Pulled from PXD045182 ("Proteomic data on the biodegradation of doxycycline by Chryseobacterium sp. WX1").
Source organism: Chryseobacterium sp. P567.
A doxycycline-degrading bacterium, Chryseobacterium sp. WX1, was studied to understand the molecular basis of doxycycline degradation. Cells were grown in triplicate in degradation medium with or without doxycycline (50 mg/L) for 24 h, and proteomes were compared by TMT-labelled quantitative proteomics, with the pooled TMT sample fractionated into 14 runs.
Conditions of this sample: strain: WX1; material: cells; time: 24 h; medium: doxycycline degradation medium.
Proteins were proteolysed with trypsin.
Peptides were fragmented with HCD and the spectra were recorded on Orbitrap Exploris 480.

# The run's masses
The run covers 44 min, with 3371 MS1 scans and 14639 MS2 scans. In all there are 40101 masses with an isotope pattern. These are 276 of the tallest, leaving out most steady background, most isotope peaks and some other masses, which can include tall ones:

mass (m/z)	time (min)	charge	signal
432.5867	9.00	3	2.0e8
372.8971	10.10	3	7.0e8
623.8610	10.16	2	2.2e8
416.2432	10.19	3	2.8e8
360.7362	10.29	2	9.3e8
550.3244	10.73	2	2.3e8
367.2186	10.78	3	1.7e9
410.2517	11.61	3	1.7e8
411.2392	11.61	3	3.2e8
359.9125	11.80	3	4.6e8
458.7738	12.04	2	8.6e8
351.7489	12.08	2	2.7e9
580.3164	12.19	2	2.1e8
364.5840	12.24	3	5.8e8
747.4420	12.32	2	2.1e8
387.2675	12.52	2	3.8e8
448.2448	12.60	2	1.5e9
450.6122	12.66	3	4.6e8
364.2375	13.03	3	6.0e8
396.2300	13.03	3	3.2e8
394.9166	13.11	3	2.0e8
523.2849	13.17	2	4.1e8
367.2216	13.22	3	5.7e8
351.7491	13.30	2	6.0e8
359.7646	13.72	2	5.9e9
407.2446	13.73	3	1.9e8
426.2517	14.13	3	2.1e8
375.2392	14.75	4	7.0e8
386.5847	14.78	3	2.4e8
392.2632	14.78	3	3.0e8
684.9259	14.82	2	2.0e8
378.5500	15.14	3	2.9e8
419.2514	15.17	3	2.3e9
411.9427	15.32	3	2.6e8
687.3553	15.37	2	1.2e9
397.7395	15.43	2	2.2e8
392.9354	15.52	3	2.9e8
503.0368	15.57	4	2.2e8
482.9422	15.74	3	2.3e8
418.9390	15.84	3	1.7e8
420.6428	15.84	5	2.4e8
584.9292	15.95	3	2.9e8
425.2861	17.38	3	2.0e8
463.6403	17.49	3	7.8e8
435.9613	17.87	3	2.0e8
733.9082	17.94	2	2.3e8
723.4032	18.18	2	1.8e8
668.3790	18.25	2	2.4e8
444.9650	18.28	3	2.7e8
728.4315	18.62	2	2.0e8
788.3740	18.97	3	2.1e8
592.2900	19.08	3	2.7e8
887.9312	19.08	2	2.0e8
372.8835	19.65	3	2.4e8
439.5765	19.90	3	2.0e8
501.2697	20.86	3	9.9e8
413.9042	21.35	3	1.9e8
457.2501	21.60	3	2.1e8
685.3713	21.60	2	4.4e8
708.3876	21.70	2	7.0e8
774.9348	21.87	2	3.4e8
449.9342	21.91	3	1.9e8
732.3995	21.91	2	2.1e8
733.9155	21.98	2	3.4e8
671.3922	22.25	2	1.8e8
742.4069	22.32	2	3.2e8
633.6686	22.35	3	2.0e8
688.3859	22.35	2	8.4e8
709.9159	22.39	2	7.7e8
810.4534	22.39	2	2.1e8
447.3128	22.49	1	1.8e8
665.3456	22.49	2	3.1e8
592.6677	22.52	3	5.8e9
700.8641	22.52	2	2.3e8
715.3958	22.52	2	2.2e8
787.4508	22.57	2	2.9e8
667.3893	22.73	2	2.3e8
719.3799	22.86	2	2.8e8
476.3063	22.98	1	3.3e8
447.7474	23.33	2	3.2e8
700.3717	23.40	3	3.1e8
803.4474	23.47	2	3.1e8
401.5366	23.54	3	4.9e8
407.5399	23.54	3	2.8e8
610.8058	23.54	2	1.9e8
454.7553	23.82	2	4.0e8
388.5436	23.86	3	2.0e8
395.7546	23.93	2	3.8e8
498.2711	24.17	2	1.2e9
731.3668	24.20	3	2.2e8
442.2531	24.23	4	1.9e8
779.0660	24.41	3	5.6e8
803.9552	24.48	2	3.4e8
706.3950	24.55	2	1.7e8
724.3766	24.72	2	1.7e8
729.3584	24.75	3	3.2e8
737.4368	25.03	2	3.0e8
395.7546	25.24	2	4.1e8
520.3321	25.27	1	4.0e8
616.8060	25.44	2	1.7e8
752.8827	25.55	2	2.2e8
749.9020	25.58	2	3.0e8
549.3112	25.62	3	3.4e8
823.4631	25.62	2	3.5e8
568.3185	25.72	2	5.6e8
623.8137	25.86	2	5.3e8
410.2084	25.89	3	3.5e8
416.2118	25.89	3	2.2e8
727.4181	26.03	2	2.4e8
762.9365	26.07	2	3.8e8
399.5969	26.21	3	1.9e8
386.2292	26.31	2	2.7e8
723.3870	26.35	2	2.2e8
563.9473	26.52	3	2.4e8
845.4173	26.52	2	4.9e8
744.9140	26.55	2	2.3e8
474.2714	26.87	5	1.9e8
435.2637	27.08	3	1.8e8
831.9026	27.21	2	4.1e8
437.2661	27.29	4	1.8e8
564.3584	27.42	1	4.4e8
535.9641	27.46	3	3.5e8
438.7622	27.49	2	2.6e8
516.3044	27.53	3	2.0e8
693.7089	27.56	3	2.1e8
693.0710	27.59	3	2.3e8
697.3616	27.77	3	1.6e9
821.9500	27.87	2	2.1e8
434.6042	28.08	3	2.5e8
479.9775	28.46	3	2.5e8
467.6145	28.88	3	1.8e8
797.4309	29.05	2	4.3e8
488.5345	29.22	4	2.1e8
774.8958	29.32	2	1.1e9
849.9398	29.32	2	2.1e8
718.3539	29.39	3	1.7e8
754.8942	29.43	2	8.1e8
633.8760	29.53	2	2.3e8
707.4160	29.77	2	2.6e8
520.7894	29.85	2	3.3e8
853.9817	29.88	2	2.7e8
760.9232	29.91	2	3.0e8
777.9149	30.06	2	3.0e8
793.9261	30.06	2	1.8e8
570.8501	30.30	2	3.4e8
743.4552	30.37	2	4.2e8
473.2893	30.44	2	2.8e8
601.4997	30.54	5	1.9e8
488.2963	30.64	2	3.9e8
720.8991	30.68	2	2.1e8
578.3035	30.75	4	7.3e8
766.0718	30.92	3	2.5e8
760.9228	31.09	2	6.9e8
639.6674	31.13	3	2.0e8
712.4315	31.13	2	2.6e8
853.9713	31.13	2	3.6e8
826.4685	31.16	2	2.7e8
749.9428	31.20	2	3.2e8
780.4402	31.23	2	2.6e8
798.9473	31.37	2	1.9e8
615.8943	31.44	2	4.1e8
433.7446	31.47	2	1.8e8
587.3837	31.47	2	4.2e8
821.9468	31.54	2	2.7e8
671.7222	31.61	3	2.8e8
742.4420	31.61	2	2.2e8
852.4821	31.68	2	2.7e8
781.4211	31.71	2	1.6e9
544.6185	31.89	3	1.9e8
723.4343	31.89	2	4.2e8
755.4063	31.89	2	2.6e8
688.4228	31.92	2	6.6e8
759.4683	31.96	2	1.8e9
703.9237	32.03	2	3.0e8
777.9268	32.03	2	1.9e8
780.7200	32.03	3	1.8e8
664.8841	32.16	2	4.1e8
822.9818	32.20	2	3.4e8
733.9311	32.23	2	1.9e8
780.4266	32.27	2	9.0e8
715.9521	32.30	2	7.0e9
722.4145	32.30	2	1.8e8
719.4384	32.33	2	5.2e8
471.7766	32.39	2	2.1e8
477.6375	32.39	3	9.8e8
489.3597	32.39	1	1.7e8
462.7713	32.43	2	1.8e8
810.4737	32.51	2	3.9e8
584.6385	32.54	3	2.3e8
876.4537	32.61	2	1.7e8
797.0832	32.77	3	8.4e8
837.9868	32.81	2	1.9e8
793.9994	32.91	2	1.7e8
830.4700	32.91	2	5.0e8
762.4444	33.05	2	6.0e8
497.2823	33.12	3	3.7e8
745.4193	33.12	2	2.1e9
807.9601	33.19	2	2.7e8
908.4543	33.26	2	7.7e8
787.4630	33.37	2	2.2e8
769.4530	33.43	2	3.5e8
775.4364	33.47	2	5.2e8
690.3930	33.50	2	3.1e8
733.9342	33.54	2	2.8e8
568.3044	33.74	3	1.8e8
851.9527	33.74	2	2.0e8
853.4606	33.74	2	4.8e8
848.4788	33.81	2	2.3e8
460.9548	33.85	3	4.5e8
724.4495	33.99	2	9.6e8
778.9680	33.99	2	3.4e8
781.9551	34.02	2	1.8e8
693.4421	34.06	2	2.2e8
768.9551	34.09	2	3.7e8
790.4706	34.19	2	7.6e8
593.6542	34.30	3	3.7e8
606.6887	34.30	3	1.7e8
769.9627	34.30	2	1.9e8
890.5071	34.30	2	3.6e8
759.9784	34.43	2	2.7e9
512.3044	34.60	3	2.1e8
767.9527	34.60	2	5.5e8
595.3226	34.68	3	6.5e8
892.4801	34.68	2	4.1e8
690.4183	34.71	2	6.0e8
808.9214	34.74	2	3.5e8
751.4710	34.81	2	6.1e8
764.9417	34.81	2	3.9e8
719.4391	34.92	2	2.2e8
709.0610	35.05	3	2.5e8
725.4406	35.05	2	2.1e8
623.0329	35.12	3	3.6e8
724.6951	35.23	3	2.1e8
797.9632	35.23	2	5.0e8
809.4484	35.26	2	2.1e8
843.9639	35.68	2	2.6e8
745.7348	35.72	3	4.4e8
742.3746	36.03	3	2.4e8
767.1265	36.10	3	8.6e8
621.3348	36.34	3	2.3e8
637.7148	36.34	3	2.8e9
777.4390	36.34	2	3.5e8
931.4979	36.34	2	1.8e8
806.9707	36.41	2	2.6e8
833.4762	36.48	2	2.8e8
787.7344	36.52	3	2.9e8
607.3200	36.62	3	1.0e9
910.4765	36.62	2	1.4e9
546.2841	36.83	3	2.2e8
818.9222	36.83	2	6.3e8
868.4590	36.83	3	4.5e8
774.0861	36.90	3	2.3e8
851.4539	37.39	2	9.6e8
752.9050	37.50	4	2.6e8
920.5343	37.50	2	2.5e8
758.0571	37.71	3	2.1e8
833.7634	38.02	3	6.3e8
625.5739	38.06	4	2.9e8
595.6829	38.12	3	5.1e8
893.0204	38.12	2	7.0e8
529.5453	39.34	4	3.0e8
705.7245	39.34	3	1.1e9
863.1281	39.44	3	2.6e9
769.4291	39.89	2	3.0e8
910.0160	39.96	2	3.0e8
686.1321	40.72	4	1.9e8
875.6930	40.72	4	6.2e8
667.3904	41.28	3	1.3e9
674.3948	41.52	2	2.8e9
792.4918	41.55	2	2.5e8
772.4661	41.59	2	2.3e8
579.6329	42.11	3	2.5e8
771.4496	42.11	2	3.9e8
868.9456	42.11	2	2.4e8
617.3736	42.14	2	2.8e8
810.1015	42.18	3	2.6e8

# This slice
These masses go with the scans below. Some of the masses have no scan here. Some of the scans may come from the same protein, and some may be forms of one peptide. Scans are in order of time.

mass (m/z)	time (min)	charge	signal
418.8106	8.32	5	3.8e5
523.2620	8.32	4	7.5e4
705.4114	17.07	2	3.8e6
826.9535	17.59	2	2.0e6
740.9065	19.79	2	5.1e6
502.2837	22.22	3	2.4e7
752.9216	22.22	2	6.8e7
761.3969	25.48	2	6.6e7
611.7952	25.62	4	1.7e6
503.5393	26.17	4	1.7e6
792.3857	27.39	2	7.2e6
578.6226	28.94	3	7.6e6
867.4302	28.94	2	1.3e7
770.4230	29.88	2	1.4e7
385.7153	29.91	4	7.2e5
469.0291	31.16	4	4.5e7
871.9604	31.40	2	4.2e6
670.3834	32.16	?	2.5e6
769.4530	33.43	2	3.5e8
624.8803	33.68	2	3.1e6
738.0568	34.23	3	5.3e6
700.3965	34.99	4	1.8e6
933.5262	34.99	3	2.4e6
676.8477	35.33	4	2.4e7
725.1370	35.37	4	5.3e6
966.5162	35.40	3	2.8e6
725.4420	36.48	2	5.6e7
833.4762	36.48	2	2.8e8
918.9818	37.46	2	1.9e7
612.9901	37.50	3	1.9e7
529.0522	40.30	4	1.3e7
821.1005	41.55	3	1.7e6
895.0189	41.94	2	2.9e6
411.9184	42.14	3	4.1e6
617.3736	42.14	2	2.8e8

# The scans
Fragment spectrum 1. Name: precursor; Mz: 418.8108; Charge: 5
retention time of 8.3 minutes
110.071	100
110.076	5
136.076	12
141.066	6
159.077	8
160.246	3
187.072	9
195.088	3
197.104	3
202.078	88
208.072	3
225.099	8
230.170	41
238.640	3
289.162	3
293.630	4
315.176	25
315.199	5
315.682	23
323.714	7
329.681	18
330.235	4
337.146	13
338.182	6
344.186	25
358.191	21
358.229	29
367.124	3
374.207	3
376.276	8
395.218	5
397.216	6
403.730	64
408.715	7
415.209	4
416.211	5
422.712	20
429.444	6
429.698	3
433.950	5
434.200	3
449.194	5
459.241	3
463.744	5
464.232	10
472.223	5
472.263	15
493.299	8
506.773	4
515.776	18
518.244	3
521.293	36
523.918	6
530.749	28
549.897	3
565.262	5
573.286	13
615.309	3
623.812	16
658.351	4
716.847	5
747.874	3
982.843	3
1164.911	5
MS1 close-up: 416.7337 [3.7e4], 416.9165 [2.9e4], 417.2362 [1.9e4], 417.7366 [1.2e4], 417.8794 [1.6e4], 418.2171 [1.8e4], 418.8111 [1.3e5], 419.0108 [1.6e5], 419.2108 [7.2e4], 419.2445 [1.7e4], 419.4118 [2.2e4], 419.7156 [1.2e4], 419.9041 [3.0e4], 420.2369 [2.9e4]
Possible sequences:
1. (+229.16)-QYHGETDSHC(+57.02)NRK(+229.16), probability 99%
Source protein: Triosephosphate isomerase (tpiA, A0A4U8VS84, Chryseobacterium indologenes)
Peak labels:
imm. H 110.071
imm. Y 136.076
int GE-CO 159.077
int GE 187.072
int HG 195.088
int SH-CO 197.104
int SH 225.099
whole tag 230.170
y5³⁺ 315.176
y3-NH3²⁺ 315.199
y3²⁺ 323.714
b3²⁺ 329.681
a1 330.235
y6³⁺ 344.186
b4²⁺ 358.191
b1 358.229
y1 376.276
y4-NH3²⁺ 395.218
y4²⁺ 403.730
precursor-H2O⁵⁺ 415.209
y8³⁺ 416.211
b5²⁺ 422.712
y5-NH3²⁺ 463.744
b6-H2O²⁺ 464.232
y5²⁺ 472.263
a2 493.299
y6-H2O²⁺ 506.773
y6²⁺ 515.776
b2 521.293
y11³⁺ 523.918
b7²⁺ 530.749
b8-H2O²⁺ 565.262
y7²⁺ 573.286
y8²⁺ 623.812
b3 658.351
y10²⁺ 716.847

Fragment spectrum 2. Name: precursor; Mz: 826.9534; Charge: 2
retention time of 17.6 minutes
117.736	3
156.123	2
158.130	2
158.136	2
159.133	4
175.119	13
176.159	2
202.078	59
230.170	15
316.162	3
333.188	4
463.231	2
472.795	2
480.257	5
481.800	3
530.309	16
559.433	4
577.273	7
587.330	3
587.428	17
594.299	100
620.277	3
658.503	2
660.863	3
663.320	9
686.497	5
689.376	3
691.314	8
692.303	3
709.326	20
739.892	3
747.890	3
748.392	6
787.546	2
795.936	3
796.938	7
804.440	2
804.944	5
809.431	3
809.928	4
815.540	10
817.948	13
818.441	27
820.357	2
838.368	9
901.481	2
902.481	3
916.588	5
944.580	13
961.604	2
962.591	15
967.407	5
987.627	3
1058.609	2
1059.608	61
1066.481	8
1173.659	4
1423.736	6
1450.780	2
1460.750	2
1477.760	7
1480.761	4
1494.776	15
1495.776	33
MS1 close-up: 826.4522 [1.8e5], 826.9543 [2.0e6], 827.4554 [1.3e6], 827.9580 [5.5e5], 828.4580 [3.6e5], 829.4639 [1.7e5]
Possible sequences:
1. (+229.16)-K(+229.16)VEEN(+0.98)NFGTR, probability 99%
Source protein: Protein translocase subunit SecA (secA, A0A411DSH7, Chryseobacterium indologenes)
Peak labels:
y1 175.119
whole tag 230.170
y3-NH3 316.162
y3 333.188
y4-NH3 463.231
y4 480.257
b5²⁺ 530.309
a1 559.433
y5-NH3 577.273
b6²⁺ 587.330
b1 587.428
y5 594.299
a2 658.503
b7²⁺ 660.863
b2 686.497
b8²⁺ 689.376
y6-H2O 691.314
y6-NH3 692.303
y6 709.326
b9²⁺ 739.892
a3 787.546
b3 815.540
precursor-H2O²⁺ 817.948
precursor-NH3²⁺ 818.441
y7-H2O 820.357
y7 838.368
a4 916.588
b4 944.580
y8 967.407
b5 1059.608
y9 1066.481
b6 1173.659

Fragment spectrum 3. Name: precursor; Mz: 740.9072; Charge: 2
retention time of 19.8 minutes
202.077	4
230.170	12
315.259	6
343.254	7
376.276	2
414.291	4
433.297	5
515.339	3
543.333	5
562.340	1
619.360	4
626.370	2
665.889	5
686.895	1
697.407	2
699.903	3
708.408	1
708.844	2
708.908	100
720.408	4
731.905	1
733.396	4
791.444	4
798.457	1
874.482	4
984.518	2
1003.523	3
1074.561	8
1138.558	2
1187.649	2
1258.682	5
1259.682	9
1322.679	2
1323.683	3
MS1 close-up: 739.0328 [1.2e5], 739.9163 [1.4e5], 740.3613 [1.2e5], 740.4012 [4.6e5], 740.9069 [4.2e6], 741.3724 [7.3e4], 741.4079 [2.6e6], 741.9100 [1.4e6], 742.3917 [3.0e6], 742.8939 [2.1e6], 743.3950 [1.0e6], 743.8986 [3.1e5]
Possible sequences:
1. (+229.16)-IAEM(+15.99)ATGEGK(+229.16), probability 99%
Source protein: Protein translocase subunit SecA (secA, A0A411DSH7, Chryseobacterium indologenes)
Peak labels:
whole tag 230.170
a1 315.259
b1 343.254
y1 376.276
b2 414.291
y2 433.297
a3 515.339
b3 543.333
y3 562.340
y4 619.360
b4-CH4SO 626.370
b5-CH4SO 697.407
precursor-CH4SO²⁺ 708.908
y5 720.408
precursor-H2O²⁺ 731.905
y6 791.444
b6-CH4SO 798.457
y7-CH4SO 874.482
b8-CH4SO 984.518
y8-CH4SO 1003.523
y9-CH4SO 1074.561
y9 1138.558

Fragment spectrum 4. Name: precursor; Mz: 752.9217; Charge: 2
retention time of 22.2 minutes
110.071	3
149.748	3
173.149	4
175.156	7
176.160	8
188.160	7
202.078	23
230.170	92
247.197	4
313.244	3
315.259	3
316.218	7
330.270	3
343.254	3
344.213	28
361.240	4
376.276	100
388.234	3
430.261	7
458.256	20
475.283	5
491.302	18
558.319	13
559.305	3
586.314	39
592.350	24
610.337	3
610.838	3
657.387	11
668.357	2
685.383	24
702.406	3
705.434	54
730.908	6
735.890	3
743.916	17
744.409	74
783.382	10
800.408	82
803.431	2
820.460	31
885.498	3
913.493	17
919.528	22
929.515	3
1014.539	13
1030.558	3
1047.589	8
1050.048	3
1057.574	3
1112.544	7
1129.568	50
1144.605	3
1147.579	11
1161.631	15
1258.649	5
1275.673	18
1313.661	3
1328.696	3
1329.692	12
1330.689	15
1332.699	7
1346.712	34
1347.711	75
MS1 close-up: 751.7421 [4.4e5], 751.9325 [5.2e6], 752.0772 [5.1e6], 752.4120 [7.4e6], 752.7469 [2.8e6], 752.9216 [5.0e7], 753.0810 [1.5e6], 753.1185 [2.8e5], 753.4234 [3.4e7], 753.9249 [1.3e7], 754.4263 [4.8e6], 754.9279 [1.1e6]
Possible sequences:
1. (+229.16)-NNQVDLTDK(+229.16), probability 99%
Source protein: Protein translocase subunit SecA (secA, A0A411DSH7, Chryseobacterium indologenes)
Peak labels:
whole tag 230.170
a1 316.218
b1 344.213
y1 376.276
a2 430.261
b2 458.256
y2 491.302
a3 558.319
b3 586.314
y3 592.350
a4 657.387
b4-NH3 668.357
b4 685.383
y4 705.434
precursor-H2O²⁺ 743.916
precursor-NH3²⁺ 744.409
b5-NH3 783.382
b5 800.408
y5-NH3 803.431
y5 820.460
a6 885.498
b6 913.493
y6 919.528
b7 1014.539
y7-NH3 1030.558
y7 1047.589
b8-NH3 1112.544
b8 1129.568
y8-NH3 1144.605
y8 1161.631

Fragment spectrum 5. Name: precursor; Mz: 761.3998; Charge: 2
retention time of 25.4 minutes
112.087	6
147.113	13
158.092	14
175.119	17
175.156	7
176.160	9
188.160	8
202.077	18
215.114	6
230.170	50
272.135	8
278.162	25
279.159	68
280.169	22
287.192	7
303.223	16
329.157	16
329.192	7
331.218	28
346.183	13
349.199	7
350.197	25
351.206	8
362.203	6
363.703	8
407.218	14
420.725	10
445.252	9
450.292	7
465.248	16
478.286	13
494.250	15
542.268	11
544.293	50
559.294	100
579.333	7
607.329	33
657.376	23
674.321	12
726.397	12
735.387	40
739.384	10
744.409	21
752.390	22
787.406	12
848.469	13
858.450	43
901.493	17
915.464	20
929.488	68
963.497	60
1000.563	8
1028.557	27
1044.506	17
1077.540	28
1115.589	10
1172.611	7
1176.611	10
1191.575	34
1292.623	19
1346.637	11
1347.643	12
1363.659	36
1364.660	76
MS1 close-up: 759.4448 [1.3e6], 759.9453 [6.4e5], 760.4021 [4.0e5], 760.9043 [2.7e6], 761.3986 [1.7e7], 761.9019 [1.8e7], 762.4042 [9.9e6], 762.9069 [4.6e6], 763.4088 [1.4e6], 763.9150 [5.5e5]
Possible sequences:
1. (+229.16)-TFEQIDNVGGGR, probability 99%
Source protein: Signal peptide peptidase SppA (sppA, A0A411DK62, Chryseobacterium indologenes)
Peak labels:
imm. R-NH3 112.087
y1-NH3 158.092
y1 175.119
y2-NH3 215.114
whole tag 230.170
y3-NH3 272.135
a1 303.223
y4-NH3 329.157
b1 331.218
y4 346.183
y5 445.252
a2 450.292
b2 478.286
y6-NH3 542.268
y6 559.294
a3 579.333
b3 607.329
y7 674.321
b4 735.387
precursor-H2O²⁺ 752.390
y8 787.406
b5 848.469
y9 915.464
b6 963.497
y10 1044.506
b7 1077.540
b8 1176.611
y11 1191.575

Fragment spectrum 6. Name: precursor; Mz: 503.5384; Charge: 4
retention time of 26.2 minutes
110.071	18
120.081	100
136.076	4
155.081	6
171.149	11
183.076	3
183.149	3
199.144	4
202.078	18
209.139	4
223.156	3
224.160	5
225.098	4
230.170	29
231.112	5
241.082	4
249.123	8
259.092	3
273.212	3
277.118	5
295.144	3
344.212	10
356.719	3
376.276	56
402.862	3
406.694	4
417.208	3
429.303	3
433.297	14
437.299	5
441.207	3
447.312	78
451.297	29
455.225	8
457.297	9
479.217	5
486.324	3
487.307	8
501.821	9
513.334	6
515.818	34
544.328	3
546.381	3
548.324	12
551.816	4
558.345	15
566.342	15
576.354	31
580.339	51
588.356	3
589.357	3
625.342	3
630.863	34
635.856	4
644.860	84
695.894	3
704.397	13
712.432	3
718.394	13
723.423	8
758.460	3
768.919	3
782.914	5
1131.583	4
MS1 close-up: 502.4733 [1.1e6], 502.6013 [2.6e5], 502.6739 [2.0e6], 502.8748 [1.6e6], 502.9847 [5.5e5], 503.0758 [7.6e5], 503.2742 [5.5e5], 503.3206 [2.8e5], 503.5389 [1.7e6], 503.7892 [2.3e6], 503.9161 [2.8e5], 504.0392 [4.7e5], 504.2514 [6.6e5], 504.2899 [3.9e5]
Possible sequences:
1. (+229.16)-NLSK(+229.16)EEEFEAK(+229.16), probability 99%
Source protein: Protein translocase subunit SecA (secA, A0A411DSH7, Chryseobacterium indologenes)
Peak labels:
imm. F 120.081
y2²⁺ 224.160
whole tag 230.170
int EE-H2O 241.082
int EF-CO 249.123
int EE 259.092
int EF 277.118
b1 344.212
y1 376.276
a2 429.303
y2 447.312
b4²⁺ 451.297
b2 457.297
int K(+229.16)E 487.307
b5²⁺ 515.818
b3 544.328
y3-H2O 558.345
y3 576.354
b6²⁺ 580.339
b7-H2O²⁺ 635.856
b7²⁺ 644.860
b8²⁺ 718.394
y4 723.423
y9-H2O²⁺ 768.919
b9²⁺ 782.914

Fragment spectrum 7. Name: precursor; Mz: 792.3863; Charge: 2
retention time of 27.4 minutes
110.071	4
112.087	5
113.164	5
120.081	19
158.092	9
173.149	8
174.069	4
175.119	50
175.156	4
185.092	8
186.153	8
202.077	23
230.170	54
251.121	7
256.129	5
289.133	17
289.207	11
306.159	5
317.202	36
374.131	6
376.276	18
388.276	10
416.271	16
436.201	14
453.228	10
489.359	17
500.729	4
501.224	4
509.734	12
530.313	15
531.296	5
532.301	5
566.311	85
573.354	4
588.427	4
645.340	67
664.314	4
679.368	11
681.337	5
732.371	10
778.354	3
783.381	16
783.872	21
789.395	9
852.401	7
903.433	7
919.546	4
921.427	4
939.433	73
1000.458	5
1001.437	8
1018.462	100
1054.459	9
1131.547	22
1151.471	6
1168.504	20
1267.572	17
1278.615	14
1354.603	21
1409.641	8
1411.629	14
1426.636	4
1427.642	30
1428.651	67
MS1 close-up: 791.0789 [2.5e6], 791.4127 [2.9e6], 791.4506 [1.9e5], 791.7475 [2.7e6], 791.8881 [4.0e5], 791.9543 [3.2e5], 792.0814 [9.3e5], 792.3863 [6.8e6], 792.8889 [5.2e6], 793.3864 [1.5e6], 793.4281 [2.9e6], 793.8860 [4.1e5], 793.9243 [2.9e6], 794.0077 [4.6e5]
Possible sequences:
1. (+229.16)-SVNDSGNDIFMR, probability 99%
Source protein: TonB-dependent receptor (EU348_07110, A0A411DKR3, Chryseobacterium indologenes)
Peak labels:
imm. R-NH3 112.087
imm. F 120.081
y1-NH3 158.092
y1 175.119
whole tag 230.170
y2-NH3 289.133
a1 289.207
y2 306.159
b1 317.202
int NDSG 374.131
a2 388.276
b2 416.271
y3-NH3 436.201
y3 453.228
b3 530.313
y4 566.311
b4 645.340
y5-NH3 664.314
y5 681.337
b5 732.371
y6-NH3 778.354
precursor-H2O²⁺ 783.381
precursor-NH3²⁺ 783.872
b6 789.395
y7 852.401
b7 903.433
y8-H2O 921.427
y8 939.433
b8-H2O 1000.458
b8-NH3 1001.437
b8 1018.462
y9 1054.459
b9 1131.547
y10-NH3 1151.471
y10 1168.504
y11 1267.572
b10 1278.615

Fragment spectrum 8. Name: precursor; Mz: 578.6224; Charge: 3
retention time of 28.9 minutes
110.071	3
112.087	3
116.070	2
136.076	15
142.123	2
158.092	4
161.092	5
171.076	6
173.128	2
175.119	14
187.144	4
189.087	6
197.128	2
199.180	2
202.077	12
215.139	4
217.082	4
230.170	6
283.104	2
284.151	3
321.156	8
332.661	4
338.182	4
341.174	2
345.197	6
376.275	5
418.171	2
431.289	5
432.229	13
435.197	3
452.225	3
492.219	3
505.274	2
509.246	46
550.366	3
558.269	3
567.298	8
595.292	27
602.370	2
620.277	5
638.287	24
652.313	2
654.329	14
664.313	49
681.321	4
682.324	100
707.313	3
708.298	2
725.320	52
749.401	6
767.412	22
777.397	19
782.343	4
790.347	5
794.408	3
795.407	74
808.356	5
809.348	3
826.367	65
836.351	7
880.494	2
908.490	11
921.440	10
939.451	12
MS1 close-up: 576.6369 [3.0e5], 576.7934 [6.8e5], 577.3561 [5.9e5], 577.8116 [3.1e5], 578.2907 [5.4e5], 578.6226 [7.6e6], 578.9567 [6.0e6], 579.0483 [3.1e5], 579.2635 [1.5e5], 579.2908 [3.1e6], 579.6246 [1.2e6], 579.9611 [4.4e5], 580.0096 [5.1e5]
Possible sequences:
1. (+229.16)-DSYSLLTSEGNYR, probability 99%
Source protein: FtsQ-type POTRA domain-containing protein (EU348_19560, A0A411DSE9, Chryseobacterium indologenes)
Peak labels:
imm. R-NH3 112.087
imm. Y 136.076
y1-NH3 158.092
int TS-CO 161.092
int TS-H2O 171.076
y1 175.119
int LT-CO 187.144
int TS 189.087
int LT-H2O 197.128
int LT 215.139
int SE 217.082
whole tag 230.170
y2-NH3 321.156
y2 338.182
b1 345.197
b2 432.229
y3-NH3 435.197
y3 452.225
y4-NH3 492.219
y4 509.246
a3 567.298
b3 595.292
y5-H2O 620.277
y5 638.287
a4 654.329
b4-H2O 664.313
b4 682.324
y6-H2O 707.313
y6-NH3 708.298
y6 725.320
a5 767.412
b5-H2O 777.397
b5 795.407
y7-H2O 808.356
y7-NH3 809.348
y7 826.367
a6 880.494
b6 908.490
y8-H2O 921.440
y8 939.451

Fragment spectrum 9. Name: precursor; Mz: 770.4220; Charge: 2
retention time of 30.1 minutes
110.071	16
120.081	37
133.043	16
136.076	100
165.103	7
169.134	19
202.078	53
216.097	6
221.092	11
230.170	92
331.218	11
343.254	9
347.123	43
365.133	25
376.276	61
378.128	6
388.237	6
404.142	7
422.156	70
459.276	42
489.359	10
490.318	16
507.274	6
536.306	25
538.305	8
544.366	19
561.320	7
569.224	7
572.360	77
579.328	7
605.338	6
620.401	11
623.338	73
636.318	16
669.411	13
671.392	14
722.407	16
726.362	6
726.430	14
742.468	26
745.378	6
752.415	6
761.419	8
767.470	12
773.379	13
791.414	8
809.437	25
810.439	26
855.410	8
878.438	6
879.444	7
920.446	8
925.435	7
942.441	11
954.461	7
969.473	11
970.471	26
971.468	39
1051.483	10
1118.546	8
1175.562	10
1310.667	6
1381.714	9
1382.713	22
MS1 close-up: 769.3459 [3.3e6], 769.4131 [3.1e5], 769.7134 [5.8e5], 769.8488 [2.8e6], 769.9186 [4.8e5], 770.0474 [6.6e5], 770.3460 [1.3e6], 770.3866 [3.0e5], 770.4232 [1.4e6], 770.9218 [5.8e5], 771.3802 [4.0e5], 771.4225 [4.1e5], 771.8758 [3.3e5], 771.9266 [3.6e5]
Possible sequences:
1. (+229.16)-GGYEHFMLK(+229.16), probability 99%
Source protein: Glutamine--fructose-6-phosphate aminotransferase [isomerizing] (glmS, A0A411DPV4, Chryseobacterium indologenes)
Peak labels:
imm. H 110.071
imm. F 120.081
imm. Y 136.076
whole tag 230.170
y1 376.276
y2 489.359
b3 507.274
y3 620.401
b4 636.318
a5 745.378
precursor-H2O²⁺ 761.419
y4 767.470
b5 773.379
b6 920.446
b7 1051.483

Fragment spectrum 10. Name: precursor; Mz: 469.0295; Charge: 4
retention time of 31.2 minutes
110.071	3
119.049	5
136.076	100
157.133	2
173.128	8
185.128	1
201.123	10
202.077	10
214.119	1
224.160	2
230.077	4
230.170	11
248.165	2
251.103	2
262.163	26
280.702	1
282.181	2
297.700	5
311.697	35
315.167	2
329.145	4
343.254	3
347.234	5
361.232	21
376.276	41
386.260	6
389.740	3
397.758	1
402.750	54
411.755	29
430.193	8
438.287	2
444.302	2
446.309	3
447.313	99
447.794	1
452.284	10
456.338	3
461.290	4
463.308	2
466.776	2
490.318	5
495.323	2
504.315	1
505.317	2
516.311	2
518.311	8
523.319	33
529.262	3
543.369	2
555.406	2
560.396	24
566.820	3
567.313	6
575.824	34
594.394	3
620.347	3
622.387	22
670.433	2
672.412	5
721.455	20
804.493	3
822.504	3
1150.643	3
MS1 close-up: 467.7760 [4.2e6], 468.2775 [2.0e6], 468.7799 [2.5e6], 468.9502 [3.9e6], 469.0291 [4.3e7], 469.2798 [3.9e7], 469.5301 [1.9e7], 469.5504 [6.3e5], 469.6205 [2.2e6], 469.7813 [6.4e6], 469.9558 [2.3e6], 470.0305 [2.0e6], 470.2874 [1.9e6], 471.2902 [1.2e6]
Possible sequences:
1. (+229.16)-GVHVVTVNDYLAK(+229.16), probability 99%
Source protein: Protein translocase subunit SecA (secA, A0A411DSH7, Chryseobacterium indologenes)
Peak labels:
imm. H 110.071
imm. Y 136.076
int LA-CO 157.133
int VT-CO 173.128
int LA 185.128
int VT 201.123
int VN 214.119
y2²⁺ 224.160
int ND 230.077
whole tag 230.170
b3²⁺ 262.163
y3²⁺ 280.702
b4²⁺ 311.697
int TVN 315.167
int VND 329.145
b5²⁺ 361.232
y1 376.276
b2 386.260
b6-H2O²⁺ 402.750
b6²⁺ 411.755
int TVND 430.193
y2 447.313
b7-H2O²⁺ 452.284
b7²⁺ 461.290
a3 495.323
b8²⁺ 518.311
b3 523.319
y3-NH3 543.369
y3 560.396
b9-H2O²⁺ 566.820
b9-NH3²⁺ 567.313
b9²⁺ 575.824
a4 594.394
b4 622.387
b5 721.455
b6-H2O 804.493
b6 822.504
b9 1150.643

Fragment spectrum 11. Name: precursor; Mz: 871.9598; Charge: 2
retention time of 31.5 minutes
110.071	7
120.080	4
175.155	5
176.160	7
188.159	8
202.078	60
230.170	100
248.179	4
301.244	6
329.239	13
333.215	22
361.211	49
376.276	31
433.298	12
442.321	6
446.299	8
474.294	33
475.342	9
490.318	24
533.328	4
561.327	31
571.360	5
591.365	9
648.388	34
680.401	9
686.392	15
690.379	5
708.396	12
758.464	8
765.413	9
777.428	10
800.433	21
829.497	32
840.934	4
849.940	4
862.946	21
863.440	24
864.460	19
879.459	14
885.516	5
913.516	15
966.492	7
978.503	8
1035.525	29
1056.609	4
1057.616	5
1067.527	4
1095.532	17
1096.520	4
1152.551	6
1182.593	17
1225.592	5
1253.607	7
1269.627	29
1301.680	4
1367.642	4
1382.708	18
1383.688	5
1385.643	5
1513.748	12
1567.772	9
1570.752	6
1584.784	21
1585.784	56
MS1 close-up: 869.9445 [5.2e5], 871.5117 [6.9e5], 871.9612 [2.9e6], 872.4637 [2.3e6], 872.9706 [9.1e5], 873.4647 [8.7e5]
Possible sequences:
1. (+229.16)-MLSFGNSEGTGGK(+229.16), probability 99%
Source protein: Carboxypeptidase Q (EG352_01600, A0AAD1DTS3, Chryseobacterium indologenes)
Peak labels:
imm. F 120.080
whole tag 230.170
a1 333.215
b1 361.211
y1 376.276
y2 433.298
a2 446.299
b2 474.294
y3 490.318
a3 533.328
b3 561.327
y4 591.365
y5 648.388
a4 680.401
b4-H2O 690.379
b4 708.396
b5 765.413
y6 777.428
precursor-H2O²⁺ 862.946
precursor-NH3²⁺ 863.440
y7 864.460
b6 879.459
b7 966.492
y8 978.503
y9 1035.525
b8 1095.532
b9 1152.551
y10 1182.593
b10 1253.607
y11 1269.627
b12 1367.642
y12 1382.708

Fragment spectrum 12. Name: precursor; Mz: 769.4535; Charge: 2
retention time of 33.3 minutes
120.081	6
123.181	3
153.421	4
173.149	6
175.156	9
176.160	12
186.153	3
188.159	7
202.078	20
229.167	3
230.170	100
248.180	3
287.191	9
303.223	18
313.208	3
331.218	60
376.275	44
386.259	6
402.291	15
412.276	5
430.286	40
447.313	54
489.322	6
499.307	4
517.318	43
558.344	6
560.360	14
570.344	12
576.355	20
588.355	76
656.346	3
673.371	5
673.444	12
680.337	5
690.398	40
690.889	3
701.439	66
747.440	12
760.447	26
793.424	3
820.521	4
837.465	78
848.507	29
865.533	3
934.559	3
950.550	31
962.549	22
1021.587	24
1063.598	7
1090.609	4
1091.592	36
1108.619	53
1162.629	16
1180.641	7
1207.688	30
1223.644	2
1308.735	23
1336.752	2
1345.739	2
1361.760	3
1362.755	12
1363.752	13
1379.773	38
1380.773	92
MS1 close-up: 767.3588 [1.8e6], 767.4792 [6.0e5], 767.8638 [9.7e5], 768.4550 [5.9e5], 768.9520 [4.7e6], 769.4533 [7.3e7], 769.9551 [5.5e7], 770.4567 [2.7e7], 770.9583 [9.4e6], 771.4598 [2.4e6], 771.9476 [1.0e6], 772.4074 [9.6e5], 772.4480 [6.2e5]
Possible sequences:
1. (+229.16)-TVSAIFNEAK(+229.16), probability 99%
Source protein: Protein translocase subunit SecA (secA, A0A411DSH7, Chryseobacterium indologenes)
Peak labels:
imm. F 120.081
whole tag 230.170
a1 303.223
b1 331.218
y1 376.275
a2 402.291
b2-H2O 412.276
b2 430.286
y2 447.313
a3 489.322
b3-H2O 499.307
b3 517.318
y3-H2O 558.344
a4 560.360
b4-H2O 570.344
y3 576.355
b4 588.355
y4-NH3 673.371
a5 673.444
y4 690.398
b5 701.439
precursor-H2O²⁺ 760.447
y5 837.465
b6 848.507
a7 934.559
y6 950.550
b7 962.549
y7 1021.587
a8 1063.598
y8-H2O 1090.609
b8 1091.592
y8 1108.619
b9 1162.629
y9 1207.688

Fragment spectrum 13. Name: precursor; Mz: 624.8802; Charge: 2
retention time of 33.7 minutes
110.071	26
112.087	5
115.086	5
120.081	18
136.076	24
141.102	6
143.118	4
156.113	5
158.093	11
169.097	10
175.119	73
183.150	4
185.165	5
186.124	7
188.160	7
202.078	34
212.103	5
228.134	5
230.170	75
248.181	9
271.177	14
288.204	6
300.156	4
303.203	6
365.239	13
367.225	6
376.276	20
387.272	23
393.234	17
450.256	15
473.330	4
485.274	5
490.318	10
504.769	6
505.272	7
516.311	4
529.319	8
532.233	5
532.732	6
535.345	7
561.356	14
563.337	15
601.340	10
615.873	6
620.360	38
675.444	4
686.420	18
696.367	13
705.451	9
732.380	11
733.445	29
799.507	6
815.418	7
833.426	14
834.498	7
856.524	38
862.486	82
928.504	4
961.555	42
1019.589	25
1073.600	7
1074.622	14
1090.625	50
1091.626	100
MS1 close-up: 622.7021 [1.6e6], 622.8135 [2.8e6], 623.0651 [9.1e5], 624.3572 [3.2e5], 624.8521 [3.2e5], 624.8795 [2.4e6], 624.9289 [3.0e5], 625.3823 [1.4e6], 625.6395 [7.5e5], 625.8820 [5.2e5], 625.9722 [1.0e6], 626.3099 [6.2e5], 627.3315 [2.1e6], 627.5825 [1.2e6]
Possible sequences:
1. (+229.16)-YGIGIEVIR, probability 99%
Source protein: Signal peptide peptidase SppA (sppA, A0A411DK62, Chryseobacterium indologenes)
Peak labels:
imm. R-NH3 112.087
imm. Y 136.076
y1-NH3 158.093
y1 175.119
int GIG 228.134
whole tag 230.170
y2-NH3 271.177
y2 288.204
int GIE 300.156
a1 365.239
y3 387.272
b1 393.234
b2 450.256
y4 516.311
a3 535.345
b3 563.337
precursor-H2O²⁺ 615.873
b4 620.360
y6 686.420
a5 705.451
b5 733.445
y7 799.507
y8 856.524
b6 862.486
b7 961.555

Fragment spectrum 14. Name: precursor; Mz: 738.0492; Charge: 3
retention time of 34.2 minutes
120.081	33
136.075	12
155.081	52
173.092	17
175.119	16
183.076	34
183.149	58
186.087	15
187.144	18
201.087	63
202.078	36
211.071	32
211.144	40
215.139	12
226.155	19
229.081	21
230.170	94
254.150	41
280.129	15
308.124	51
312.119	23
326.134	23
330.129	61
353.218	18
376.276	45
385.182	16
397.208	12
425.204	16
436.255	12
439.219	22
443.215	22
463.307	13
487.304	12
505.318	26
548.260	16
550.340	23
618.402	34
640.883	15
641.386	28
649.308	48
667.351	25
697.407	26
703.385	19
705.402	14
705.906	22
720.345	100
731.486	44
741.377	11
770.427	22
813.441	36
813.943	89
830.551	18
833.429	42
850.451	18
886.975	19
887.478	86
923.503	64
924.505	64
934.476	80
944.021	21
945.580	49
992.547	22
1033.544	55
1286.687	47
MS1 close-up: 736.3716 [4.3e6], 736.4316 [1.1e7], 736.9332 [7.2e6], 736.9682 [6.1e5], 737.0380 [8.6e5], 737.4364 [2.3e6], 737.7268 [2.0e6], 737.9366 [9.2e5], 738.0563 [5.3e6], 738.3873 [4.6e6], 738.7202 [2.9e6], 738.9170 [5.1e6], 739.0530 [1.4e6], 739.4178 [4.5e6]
Possible sequences:
1. EAEIVAGAGQPGVVTIATNMAGR, probability 99%
Source protein: Protein translocase subunit SecA (secA, A0A411DSH7, Chryseobacterium indologenes)
Peak labels:
a2 173.092
y1 175.119
b2-H2O 183.076
int GAG 186.087
b2 201.087
int PGV 254.150
b3-H2O 312.119
b3 330.129
int PGVV 353.218
b4-H2O 425.204
b4 443.215
y5 548.260
y6 649.308
y7 720.345
b8 741.377
y8 833.429
y9 934.476
y10 1033.544
y13 1286.687

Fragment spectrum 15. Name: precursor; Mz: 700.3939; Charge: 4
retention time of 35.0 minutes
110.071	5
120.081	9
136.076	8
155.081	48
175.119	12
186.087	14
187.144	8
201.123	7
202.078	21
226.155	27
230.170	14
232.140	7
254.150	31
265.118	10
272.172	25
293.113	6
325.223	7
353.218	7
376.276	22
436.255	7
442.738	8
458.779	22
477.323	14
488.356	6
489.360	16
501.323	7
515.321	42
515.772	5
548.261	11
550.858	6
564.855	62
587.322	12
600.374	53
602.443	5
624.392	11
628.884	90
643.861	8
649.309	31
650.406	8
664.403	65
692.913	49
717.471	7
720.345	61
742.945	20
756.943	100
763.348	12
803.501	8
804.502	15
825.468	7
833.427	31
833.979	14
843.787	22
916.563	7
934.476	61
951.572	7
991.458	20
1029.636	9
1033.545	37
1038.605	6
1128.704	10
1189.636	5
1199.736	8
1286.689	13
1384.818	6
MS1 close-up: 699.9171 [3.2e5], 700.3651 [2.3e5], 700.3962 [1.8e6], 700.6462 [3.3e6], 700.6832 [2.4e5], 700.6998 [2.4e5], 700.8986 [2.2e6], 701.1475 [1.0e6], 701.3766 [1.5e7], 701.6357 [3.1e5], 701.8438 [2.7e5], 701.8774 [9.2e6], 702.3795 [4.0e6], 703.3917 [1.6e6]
Against scan 14, the neutral mass is about 586.42 Da heavier. The peaks in common include that scan's y1, y5, y6, y7, y8, y9, y10 and y13. Shifted by that mass: scan 14's b4 to 1029.636 (b5 here).
Possible sequences:
1. (+229.16)-K(+229.16)EAEIVAGAGQPGVVTIATNMAGR, probability 99%
Source protein: Protein translocase subunit SecA (secA, A0A411DSH7, Chryseobacterium indologenes)
Peak labels:
int PG 155.081
y1 175.119
int GQ 186.087
int VT 201.123
whole tag 230.170
y2 232.140
int PGV 254.150
int PGVV 353.218
b4²⁺ 458.779
b5²⁺ 515.321
y5 548.261
b6²⁺ 564.855
b7²⁺ 600.374
b8²⁺ 628.884
y6 649.309
b9²⁺ 664.403
b10²⁺ 692.913
y7 720.345
b11²⁺ 756.943
b13-NH3²⁺ 825.468
y8 833.427
b13²⁺ 833.979
y9 934.476
b5 1029.636
y10 1033.545
b6 1128.704
y12 1189.636
b7 1199.736
y13 1286.689
b10 1384.818

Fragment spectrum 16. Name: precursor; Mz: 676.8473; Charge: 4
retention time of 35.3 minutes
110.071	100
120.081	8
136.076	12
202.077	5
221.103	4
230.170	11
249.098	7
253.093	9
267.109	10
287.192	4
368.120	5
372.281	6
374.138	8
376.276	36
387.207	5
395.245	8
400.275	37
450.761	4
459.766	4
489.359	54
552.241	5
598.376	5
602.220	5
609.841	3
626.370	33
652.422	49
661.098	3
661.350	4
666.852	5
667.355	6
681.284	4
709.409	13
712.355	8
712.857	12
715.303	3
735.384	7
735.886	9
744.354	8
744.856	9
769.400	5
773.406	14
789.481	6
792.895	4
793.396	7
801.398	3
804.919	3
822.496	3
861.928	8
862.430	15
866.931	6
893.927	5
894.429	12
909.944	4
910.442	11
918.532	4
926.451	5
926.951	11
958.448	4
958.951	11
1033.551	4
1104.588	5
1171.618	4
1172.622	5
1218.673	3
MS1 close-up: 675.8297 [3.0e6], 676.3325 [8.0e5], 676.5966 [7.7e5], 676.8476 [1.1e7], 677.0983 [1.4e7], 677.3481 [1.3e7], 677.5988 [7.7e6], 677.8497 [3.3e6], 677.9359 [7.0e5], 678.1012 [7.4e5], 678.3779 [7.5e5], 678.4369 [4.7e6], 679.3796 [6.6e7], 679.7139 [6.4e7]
Possible sequences:
1. (+229.16)-GLPEM(+15.99)ISFDHDLADEHYLK(+229.16), probability 99%
Source protein: Cyclic-phosphate processing Receiver domain-containing protein (EU348_14580, A0A411DPP4, Chryseobacterium indologenes)
Peak labels:
imm. H 110.071
imm. F 120.081
imm. Y 136.076
whole tag 230.170
int EH-H2O 249.098
int DH 253.093
int EH 267.109
b1 287.192
int DHD 368.120
a2 372.281
int PEM(+15.99) 374.138
y1 376.276
y4²⁺ 395.245
b2 400.275
y5-H2O²⁺ 450.761
y5²⁺ 459.766
y2 489.359
a4 598.376
b4 626.370
y3 652.422
y9²⁺ 666.852
y9²⁺+i 667.355
b5-CH4SO 709.409
y10²⁺ 735.384
y10²⁺+i 735.886
b11²⁺ 744.354
b11²⁺+i 744.856
b5 773.406
y4 789.481
y11²⁺ 792.895
y11²⁺+i 793.396
b6-CH4SO 822.496
b14²⁺ 893.927
y13²⁺ 909.944
y5 918.532
b15²⁺ 958.448
y6 1033.551
y7 1104.588
b9-CH4SO 1171.618
b9-CH4SO+i 1172.622

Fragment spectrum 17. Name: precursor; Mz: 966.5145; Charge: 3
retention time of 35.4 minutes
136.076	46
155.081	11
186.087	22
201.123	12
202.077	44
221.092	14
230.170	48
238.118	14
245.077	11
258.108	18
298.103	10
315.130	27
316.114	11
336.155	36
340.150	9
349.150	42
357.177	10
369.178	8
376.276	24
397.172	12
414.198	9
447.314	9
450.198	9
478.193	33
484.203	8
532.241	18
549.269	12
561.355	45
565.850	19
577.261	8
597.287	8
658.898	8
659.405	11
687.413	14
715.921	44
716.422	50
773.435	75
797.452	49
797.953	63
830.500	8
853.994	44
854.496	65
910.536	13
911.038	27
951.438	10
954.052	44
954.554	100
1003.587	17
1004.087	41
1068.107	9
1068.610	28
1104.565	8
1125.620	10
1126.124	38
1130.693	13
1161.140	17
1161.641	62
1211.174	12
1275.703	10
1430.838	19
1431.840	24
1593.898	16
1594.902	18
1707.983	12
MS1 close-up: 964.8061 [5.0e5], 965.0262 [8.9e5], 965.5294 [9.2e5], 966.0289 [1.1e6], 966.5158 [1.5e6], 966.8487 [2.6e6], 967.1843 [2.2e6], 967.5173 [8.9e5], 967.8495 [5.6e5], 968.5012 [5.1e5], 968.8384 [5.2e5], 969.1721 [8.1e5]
Possible sequences:
1. YGQEVADEVSILYGGSVK(+229.16)PDNAK(+229.16), probability 99%
Source protein: Triosephosphate isomerase (tpiA, A0A4U8VS84, Chryseobacterium indologenes)
Peak labels:
imm. Y 136.076
b2 221.092
whole tag 230.170
int ADE-H2O 298.103
int GQE 315.130
int ADE 316.114
b3 349.150
int QEV 357.177
y1 376.276
int GQEV 414.198
y2 447.314
a4 450.198
b4 478.193
a5 549.269
y3 561.355
y6²⁺ 565.850
b5 577.261
y8²⁺ 658.898
y8²⁺+i 659.405
y9²⁺ 687.413
y10²⁺ 715.921
y10²⁺+i 716.422
y5 773.435
y11²⁺ 797.452
y11²⁺+i 797.953
y12²⁺ 853.994
y12²⁺+i 854.496
y13²⁺ 910.536
y13²⁺+i 911.038
y14²⁺ 954.052
y14²⁺+i 954.554
y15²⁺ 1003.587
y16²⁺ 1068.107
y17²⁺ 1125.620
y6 1130.693
y18²⁺ 1161.140
y10 1430.838
y10+i 1431.840
y11 1593.898
y11+i 1594.902

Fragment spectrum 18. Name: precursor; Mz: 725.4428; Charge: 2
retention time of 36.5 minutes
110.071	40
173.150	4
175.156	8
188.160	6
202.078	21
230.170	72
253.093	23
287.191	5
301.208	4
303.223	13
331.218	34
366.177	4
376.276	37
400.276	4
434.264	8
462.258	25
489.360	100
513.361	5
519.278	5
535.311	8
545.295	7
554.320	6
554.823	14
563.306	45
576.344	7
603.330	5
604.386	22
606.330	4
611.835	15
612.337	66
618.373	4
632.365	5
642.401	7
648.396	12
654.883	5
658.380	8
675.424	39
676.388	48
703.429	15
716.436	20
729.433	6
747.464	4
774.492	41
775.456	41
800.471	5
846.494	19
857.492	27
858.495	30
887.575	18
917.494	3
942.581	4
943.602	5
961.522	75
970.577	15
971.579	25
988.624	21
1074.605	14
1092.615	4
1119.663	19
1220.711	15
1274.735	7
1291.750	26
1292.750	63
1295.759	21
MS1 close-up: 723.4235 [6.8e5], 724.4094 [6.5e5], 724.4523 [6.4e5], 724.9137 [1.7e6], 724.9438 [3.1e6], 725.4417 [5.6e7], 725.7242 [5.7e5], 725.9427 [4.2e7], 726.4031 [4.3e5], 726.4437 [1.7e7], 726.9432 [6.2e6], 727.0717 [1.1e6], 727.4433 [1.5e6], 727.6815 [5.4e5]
Possible sequences:
1. (+229.16)-TMTIVADLK(+229.16), probability 99%
Source protein: Protein translocase subunit SecA (secA, A0A411DSH7, Chryseobacterium indologenes)
Peak labels:
whole tag 230.170
a1 303.223
b1 331.218
y1 376.276
a2 434.264
b2 462.258
y2 489.360
a3 535.311
b3-H2O 545.295
b3 563.306
y3 604.386
a4 648.396
b4-H2O 658.380
y4 675.424
b4 676.388
precursor-H2O²⁺ 716.436
a5 747.464
y5 774.492
b5 775.456
b6 846.494
y6 887.575
b7 961.522
y7 988.624
b8 1074.605
y8 1119.663

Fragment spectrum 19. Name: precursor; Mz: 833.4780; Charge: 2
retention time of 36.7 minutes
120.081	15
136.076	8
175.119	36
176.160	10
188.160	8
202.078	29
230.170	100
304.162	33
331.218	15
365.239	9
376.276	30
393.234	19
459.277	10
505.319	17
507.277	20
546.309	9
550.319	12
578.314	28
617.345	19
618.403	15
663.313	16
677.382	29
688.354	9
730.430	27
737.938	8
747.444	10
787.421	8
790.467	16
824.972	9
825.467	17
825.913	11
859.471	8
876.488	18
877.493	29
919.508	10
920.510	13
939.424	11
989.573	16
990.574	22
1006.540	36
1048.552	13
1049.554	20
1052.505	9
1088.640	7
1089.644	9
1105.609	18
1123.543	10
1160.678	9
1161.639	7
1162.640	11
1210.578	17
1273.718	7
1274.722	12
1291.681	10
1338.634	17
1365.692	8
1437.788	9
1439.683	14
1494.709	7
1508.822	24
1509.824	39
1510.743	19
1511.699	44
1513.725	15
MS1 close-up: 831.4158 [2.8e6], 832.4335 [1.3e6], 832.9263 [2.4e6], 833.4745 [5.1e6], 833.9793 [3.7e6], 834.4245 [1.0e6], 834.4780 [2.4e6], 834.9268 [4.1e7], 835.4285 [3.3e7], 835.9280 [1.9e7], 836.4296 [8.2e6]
Possible sequences:
1. (+229.16)-YNAVIEEIEK(+229.16), probability 99%
Source protein: Protein translocase subunit SecA (secA, A0A411DSH7, Chryseobacterium indologenes)
Peak labels:
imm. Y 136.076
whole tag 230.170
a1 365.239
y1 376.276
b1 393.234
y2 505.319
b2 507.277
a3 550.319
b3 578.314
y3 618.403
b4 677.382
y4 747.444
b5 790.467
precursor-NH3²⁺ 824.972
precursor-NH3²⁺+i 825.467
y5 876.488
b6 919.508
y6 989.573
b7 1048.552
y7 1088.640
y7+i 1089.644
b8 1161.639
y9 1273.718

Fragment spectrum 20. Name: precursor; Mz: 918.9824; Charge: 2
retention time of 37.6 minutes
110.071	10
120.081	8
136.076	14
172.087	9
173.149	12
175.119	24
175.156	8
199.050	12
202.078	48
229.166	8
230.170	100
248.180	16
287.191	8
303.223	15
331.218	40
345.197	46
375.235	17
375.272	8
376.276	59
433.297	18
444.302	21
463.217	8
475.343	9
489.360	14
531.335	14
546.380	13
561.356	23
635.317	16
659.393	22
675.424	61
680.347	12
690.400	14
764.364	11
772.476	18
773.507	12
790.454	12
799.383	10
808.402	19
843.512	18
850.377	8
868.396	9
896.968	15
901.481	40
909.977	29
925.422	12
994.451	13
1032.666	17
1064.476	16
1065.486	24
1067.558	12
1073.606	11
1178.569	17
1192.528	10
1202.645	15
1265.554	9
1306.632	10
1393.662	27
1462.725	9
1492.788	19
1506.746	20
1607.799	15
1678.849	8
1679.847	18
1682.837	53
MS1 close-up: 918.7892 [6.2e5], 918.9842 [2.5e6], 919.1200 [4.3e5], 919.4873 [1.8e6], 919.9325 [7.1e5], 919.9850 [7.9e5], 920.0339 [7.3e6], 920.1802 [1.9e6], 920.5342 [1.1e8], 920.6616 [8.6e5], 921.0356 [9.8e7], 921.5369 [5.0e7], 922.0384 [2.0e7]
Possible sequences:
1. (+229.16)-TLSQLATEEMELSR, probability 99%
Source protein: Cysteine desulfurase (AOB46_08555, A0A0N0IWV9, Chryseobacterium indologenes)
Peak labels:
y1 175.119
whole tag 230.170
a1 303.223
b1 331.218
y3 375.235
b2 444.302
b3 531.335
y5 635.317
b4 659.393
y6 764.364
b5 772.476
b6 843.512
precursor-H2O²⁺ 909.977
y8 994.451
y9 1065.486
b8 1073.606
y10 1178.569
b9 1202.645
y11 1306.632
y12 1393.662
b11 1462.725
y13 1506.746

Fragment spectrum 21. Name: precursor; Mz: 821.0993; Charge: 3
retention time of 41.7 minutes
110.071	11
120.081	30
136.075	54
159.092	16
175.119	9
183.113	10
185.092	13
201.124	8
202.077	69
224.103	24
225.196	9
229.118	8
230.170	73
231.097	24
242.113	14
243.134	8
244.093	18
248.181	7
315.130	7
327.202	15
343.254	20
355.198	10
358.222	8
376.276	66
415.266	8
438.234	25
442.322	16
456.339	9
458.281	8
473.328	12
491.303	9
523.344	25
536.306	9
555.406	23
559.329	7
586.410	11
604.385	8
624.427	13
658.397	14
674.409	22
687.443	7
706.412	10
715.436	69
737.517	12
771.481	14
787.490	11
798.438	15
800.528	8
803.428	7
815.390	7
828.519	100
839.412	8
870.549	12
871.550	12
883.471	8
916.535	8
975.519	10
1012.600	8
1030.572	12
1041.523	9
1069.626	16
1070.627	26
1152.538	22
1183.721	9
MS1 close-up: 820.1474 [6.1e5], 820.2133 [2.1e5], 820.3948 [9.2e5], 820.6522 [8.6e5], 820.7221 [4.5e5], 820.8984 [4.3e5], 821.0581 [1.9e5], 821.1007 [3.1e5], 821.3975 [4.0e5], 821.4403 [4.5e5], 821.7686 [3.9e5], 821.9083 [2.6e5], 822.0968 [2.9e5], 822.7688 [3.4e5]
Possible sequences:
1. (+229.16)-SFPIIENVYQN(+0.98)QGSMFK(+229.16), probability 55%
2. (+229.16)-SFPIIENVYQNQ(+0.98)GSMFK(+229.16), probability 15%
3. something unlisted, probability 30%
Source protein: Protein translocase subunit SecA (secA, A0A411DSH7, Chryseobacterium indologenes), if the peptide is right
Peak labels under the best match:
imm. F 120.081
imm. Y 136.075
whole tag 230.170
y1 376.276
y2 523.344
b4 674.409
b5 787.490
y5 798.438
b6 916.535
b7 1030.572
y7 1041.523

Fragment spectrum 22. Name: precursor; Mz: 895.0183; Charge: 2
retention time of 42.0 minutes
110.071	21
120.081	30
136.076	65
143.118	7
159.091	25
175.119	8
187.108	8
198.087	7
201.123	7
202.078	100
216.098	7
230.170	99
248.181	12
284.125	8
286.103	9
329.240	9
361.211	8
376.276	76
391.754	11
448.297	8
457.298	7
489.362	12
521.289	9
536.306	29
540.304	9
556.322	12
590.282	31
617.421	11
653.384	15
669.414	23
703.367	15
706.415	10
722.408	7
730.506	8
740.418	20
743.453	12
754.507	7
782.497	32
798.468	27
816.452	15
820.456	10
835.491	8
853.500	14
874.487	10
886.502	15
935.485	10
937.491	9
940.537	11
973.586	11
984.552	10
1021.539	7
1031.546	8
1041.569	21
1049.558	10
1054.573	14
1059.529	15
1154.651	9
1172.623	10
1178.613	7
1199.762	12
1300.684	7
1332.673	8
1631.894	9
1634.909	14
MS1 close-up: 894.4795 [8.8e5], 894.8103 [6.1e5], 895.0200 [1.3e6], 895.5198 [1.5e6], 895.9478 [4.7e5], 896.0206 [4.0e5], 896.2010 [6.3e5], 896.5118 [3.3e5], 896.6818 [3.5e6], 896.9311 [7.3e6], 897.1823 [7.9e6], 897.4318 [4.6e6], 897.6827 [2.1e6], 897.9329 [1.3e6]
Possible sequences:
1. (+229.16)-MNDLINELQLK(+229.16), probability 99%
Source protein: histidine kinase (EU348_00720, A0A411DHD1, Chryseobacterium indologenes)
Peak labels:
whole tag 230.170
b1 361.211
y1 376.276
y2 489.362
b3 590.282
y3 617.421
b4 703.367
y4 730.506
b5 816.452
precursor-NH3²⁺ 886.502
y6 973.586
a7 1031.546
b7 1059.529
b8 1172.623
y8 1199.762
b9 1300.684

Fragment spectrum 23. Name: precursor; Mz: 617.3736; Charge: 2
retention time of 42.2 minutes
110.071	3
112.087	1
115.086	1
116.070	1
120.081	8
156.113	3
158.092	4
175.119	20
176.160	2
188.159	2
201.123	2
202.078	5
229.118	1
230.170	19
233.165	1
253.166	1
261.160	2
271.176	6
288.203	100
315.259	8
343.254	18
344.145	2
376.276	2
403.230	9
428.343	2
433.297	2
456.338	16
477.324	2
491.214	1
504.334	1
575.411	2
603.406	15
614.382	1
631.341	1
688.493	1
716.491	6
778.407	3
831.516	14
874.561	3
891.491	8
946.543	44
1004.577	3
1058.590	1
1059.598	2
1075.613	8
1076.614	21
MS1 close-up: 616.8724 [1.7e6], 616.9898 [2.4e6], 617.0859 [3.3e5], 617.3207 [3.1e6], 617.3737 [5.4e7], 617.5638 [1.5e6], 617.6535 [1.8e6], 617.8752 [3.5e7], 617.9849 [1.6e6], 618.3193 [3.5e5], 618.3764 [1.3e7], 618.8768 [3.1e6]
Possible sequences:
1. (+229.16)-LLFLDDIR, probability 95%
Source protein: Cyclic-phosphate processing Receiver domain-containing protein (EU348_14580, A0A411DPP4, Chryseobacterium indologenes)
Peak labels:
imm. R-NH3 112.087
imm. F 120.081
y1-NH3 158.092
y1 175.119
int LD-CO 201.123
int LD 229.118
whole tag 230.170
int LF-CO 233.165
int LF 261.160
y2-NH3 271.176
y2 288.203
a1 315.259
b1 343.254
int LDD 344.145
y3 403.230
a2 428.343
b2 456.338
int FLDD 491.214
a3 575.411
b3 603.406
y5 631.341
a4 688.493
b4 716.491
y6 778.407
b5 831.516
y7 891.491
b6 946.543

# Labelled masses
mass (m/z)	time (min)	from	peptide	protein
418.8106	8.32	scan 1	(+229.16)-QYHGETDSHC(+57.02)NRK(+229.16)	tpiA
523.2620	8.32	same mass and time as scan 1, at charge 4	(+229.16)-QYHGETDSHC(+57.02)NRK(+229.16)	tpiA
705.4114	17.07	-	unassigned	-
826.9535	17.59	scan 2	(+229.16)-K(+229.16)VEEN(+0.98)NFGTR	secA
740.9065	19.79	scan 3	(+229.16)-IAEM(+15.99)ATGEGK(+229.16)	secA
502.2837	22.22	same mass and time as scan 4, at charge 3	(+229.16)-NNQVDLTDK(+229.16)	secA
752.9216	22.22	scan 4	(+229.16)-NNQVDLTDK(+229.16)	secA
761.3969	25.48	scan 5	(+229.16)-TFEQIDNVGGGR	sppA
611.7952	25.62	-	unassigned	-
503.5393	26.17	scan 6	(+229.16)-NLSK(+229.16)EEEFEAK(+229.16)	secA
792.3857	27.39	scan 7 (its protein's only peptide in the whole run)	(+229.16)-SVNDSGNDIFMR	TonB-dependent receptor (A0A411DKR3) (rests on one peptide)
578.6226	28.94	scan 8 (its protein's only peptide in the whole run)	(+229.16)-DSYSLLTSEGNYR	FtsQ-type POTRA domain-containing protein (A0A411DSE9) (rests on one peptide)
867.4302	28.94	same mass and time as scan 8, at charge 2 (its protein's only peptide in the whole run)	(+229.16)-DSYSLLTSEGNYR	FtsQ-type POTRA domain-containing protein (A0A411DSE9) (rests on one peptide)
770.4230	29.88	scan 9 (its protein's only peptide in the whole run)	(+229.16)-GGYEHFMLK(+229.16)	glmS (rests on one peptide)
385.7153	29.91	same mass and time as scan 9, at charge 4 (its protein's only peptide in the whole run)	(+229.16)-GGYEHFMLK(+229.16)	glmS (rests on one peptide)
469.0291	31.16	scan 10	(+229.16)-GVHVVTVNDYLAK(+229.16)	secA
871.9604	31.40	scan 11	(+229.16)-MLSFGNSEGTGGK(+229.16)	Carboxypeptidase Q (A0AAD1DTS3)
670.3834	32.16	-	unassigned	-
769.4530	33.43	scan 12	(+229.16)-TVSAIFNEAK(+229.16)	secA
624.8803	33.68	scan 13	(+229.16)-YGIGIEVIR	sppA
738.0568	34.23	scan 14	EAEIVAGAGQPGVVTIATNMAGR	secA
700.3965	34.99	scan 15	(+229.16)-K(+229.16)EAEIVAGAGQPGVVTIATNMAGR	secA
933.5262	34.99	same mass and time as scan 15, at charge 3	(+229.16)-K(+229.16)EAEIVAGAGQPGVVTIATNMAGR	secA
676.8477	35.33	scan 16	(+229.16)-GLPEM(+15.99)ISFDHDLADEHYLK(+229.16)	Cyclic-phosphate processing Receiver domain-containing protein (A0A411DPP4)
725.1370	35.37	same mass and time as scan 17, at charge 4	YGQEVADEVSILYGGSVK(+229.16)PDNAK(+229.16)	tpiA
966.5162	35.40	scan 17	YGQEVADEVSILYGGSVK(+229.16)PDNAK(+229.16)	tpiA
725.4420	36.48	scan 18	(+229.16)-TMTIVADLK(+229.16)	secA
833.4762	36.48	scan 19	(+229.16)-YNAVIEEIEK(+229.16)	secA
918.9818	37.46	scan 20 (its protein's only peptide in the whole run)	(+229.16)-TLSQLATEEMELSR	Cysteine desulfurase (A0A0N0IWV9) (rests on one peptide)
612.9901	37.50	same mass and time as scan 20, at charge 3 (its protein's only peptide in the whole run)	(+229.16)-TLSQLATEEMELSR	Cysteine desulfurase (A0A0N0IWV9) (rests on one peptide)
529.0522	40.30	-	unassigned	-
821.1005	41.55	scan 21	(+229.16)-SFPIIENVYQN(+0.98)QGSMFK(+229.16) (uncertain)	secA, if the peptide is right
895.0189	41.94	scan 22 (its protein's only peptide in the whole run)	(+229.16)-MNDLINELQLK(+229.16)	histidine kinase (A0A411DHD1) (rests on one peptide)
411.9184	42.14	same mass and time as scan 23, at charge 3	(+229.16)-LLFLDDIR	Cyclic-phosphate processing Receiver domain-containing protein (A0A411DPP4)
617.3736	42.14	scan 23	(+229.16)-LLFLDDIR	Cyclic-phosphate processing Receiver domain-containing protein (A0A411DPP4)

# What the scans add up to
- Scans 1 and 17: 2 peptides of Triosephosphate isomerase (tpiA, A0A4U8VS84, Chryseobacterium indologenes). These scans cover residues 101-113 and 199-221 of its 252 residues.
- Scans 2, 3, 4, 6, 10, 12, 14, 15, 18 and 19: 10 peptides of Protein translocase subunit SecA (secA, A0A411DSH7, Chryseobacterium indologenes). These scans cover residues 190-199, 216-228, 346-355, 426-434, 465-475, 617-626, 668-691, 786-795 and 931-939 of its 1024 residues. Scan 21 may belong here too.
- Scans 5 and 13: 2 peptides of Signal peptide peptidase SppA (sppA, A0A411DK62, Chryseobacterium indologenes). These scans cover residues 178-186 and 474-485 of its 585 residues.
- Scans 16 and 23: 2 peptides of Cyclic-phosphate processing Receiver domain-containing protein (EU348_14580, A0A411DPP4, Chryseobacterium indologenes). These scans cover residues 7-14 and 50-68 of its 123 residues.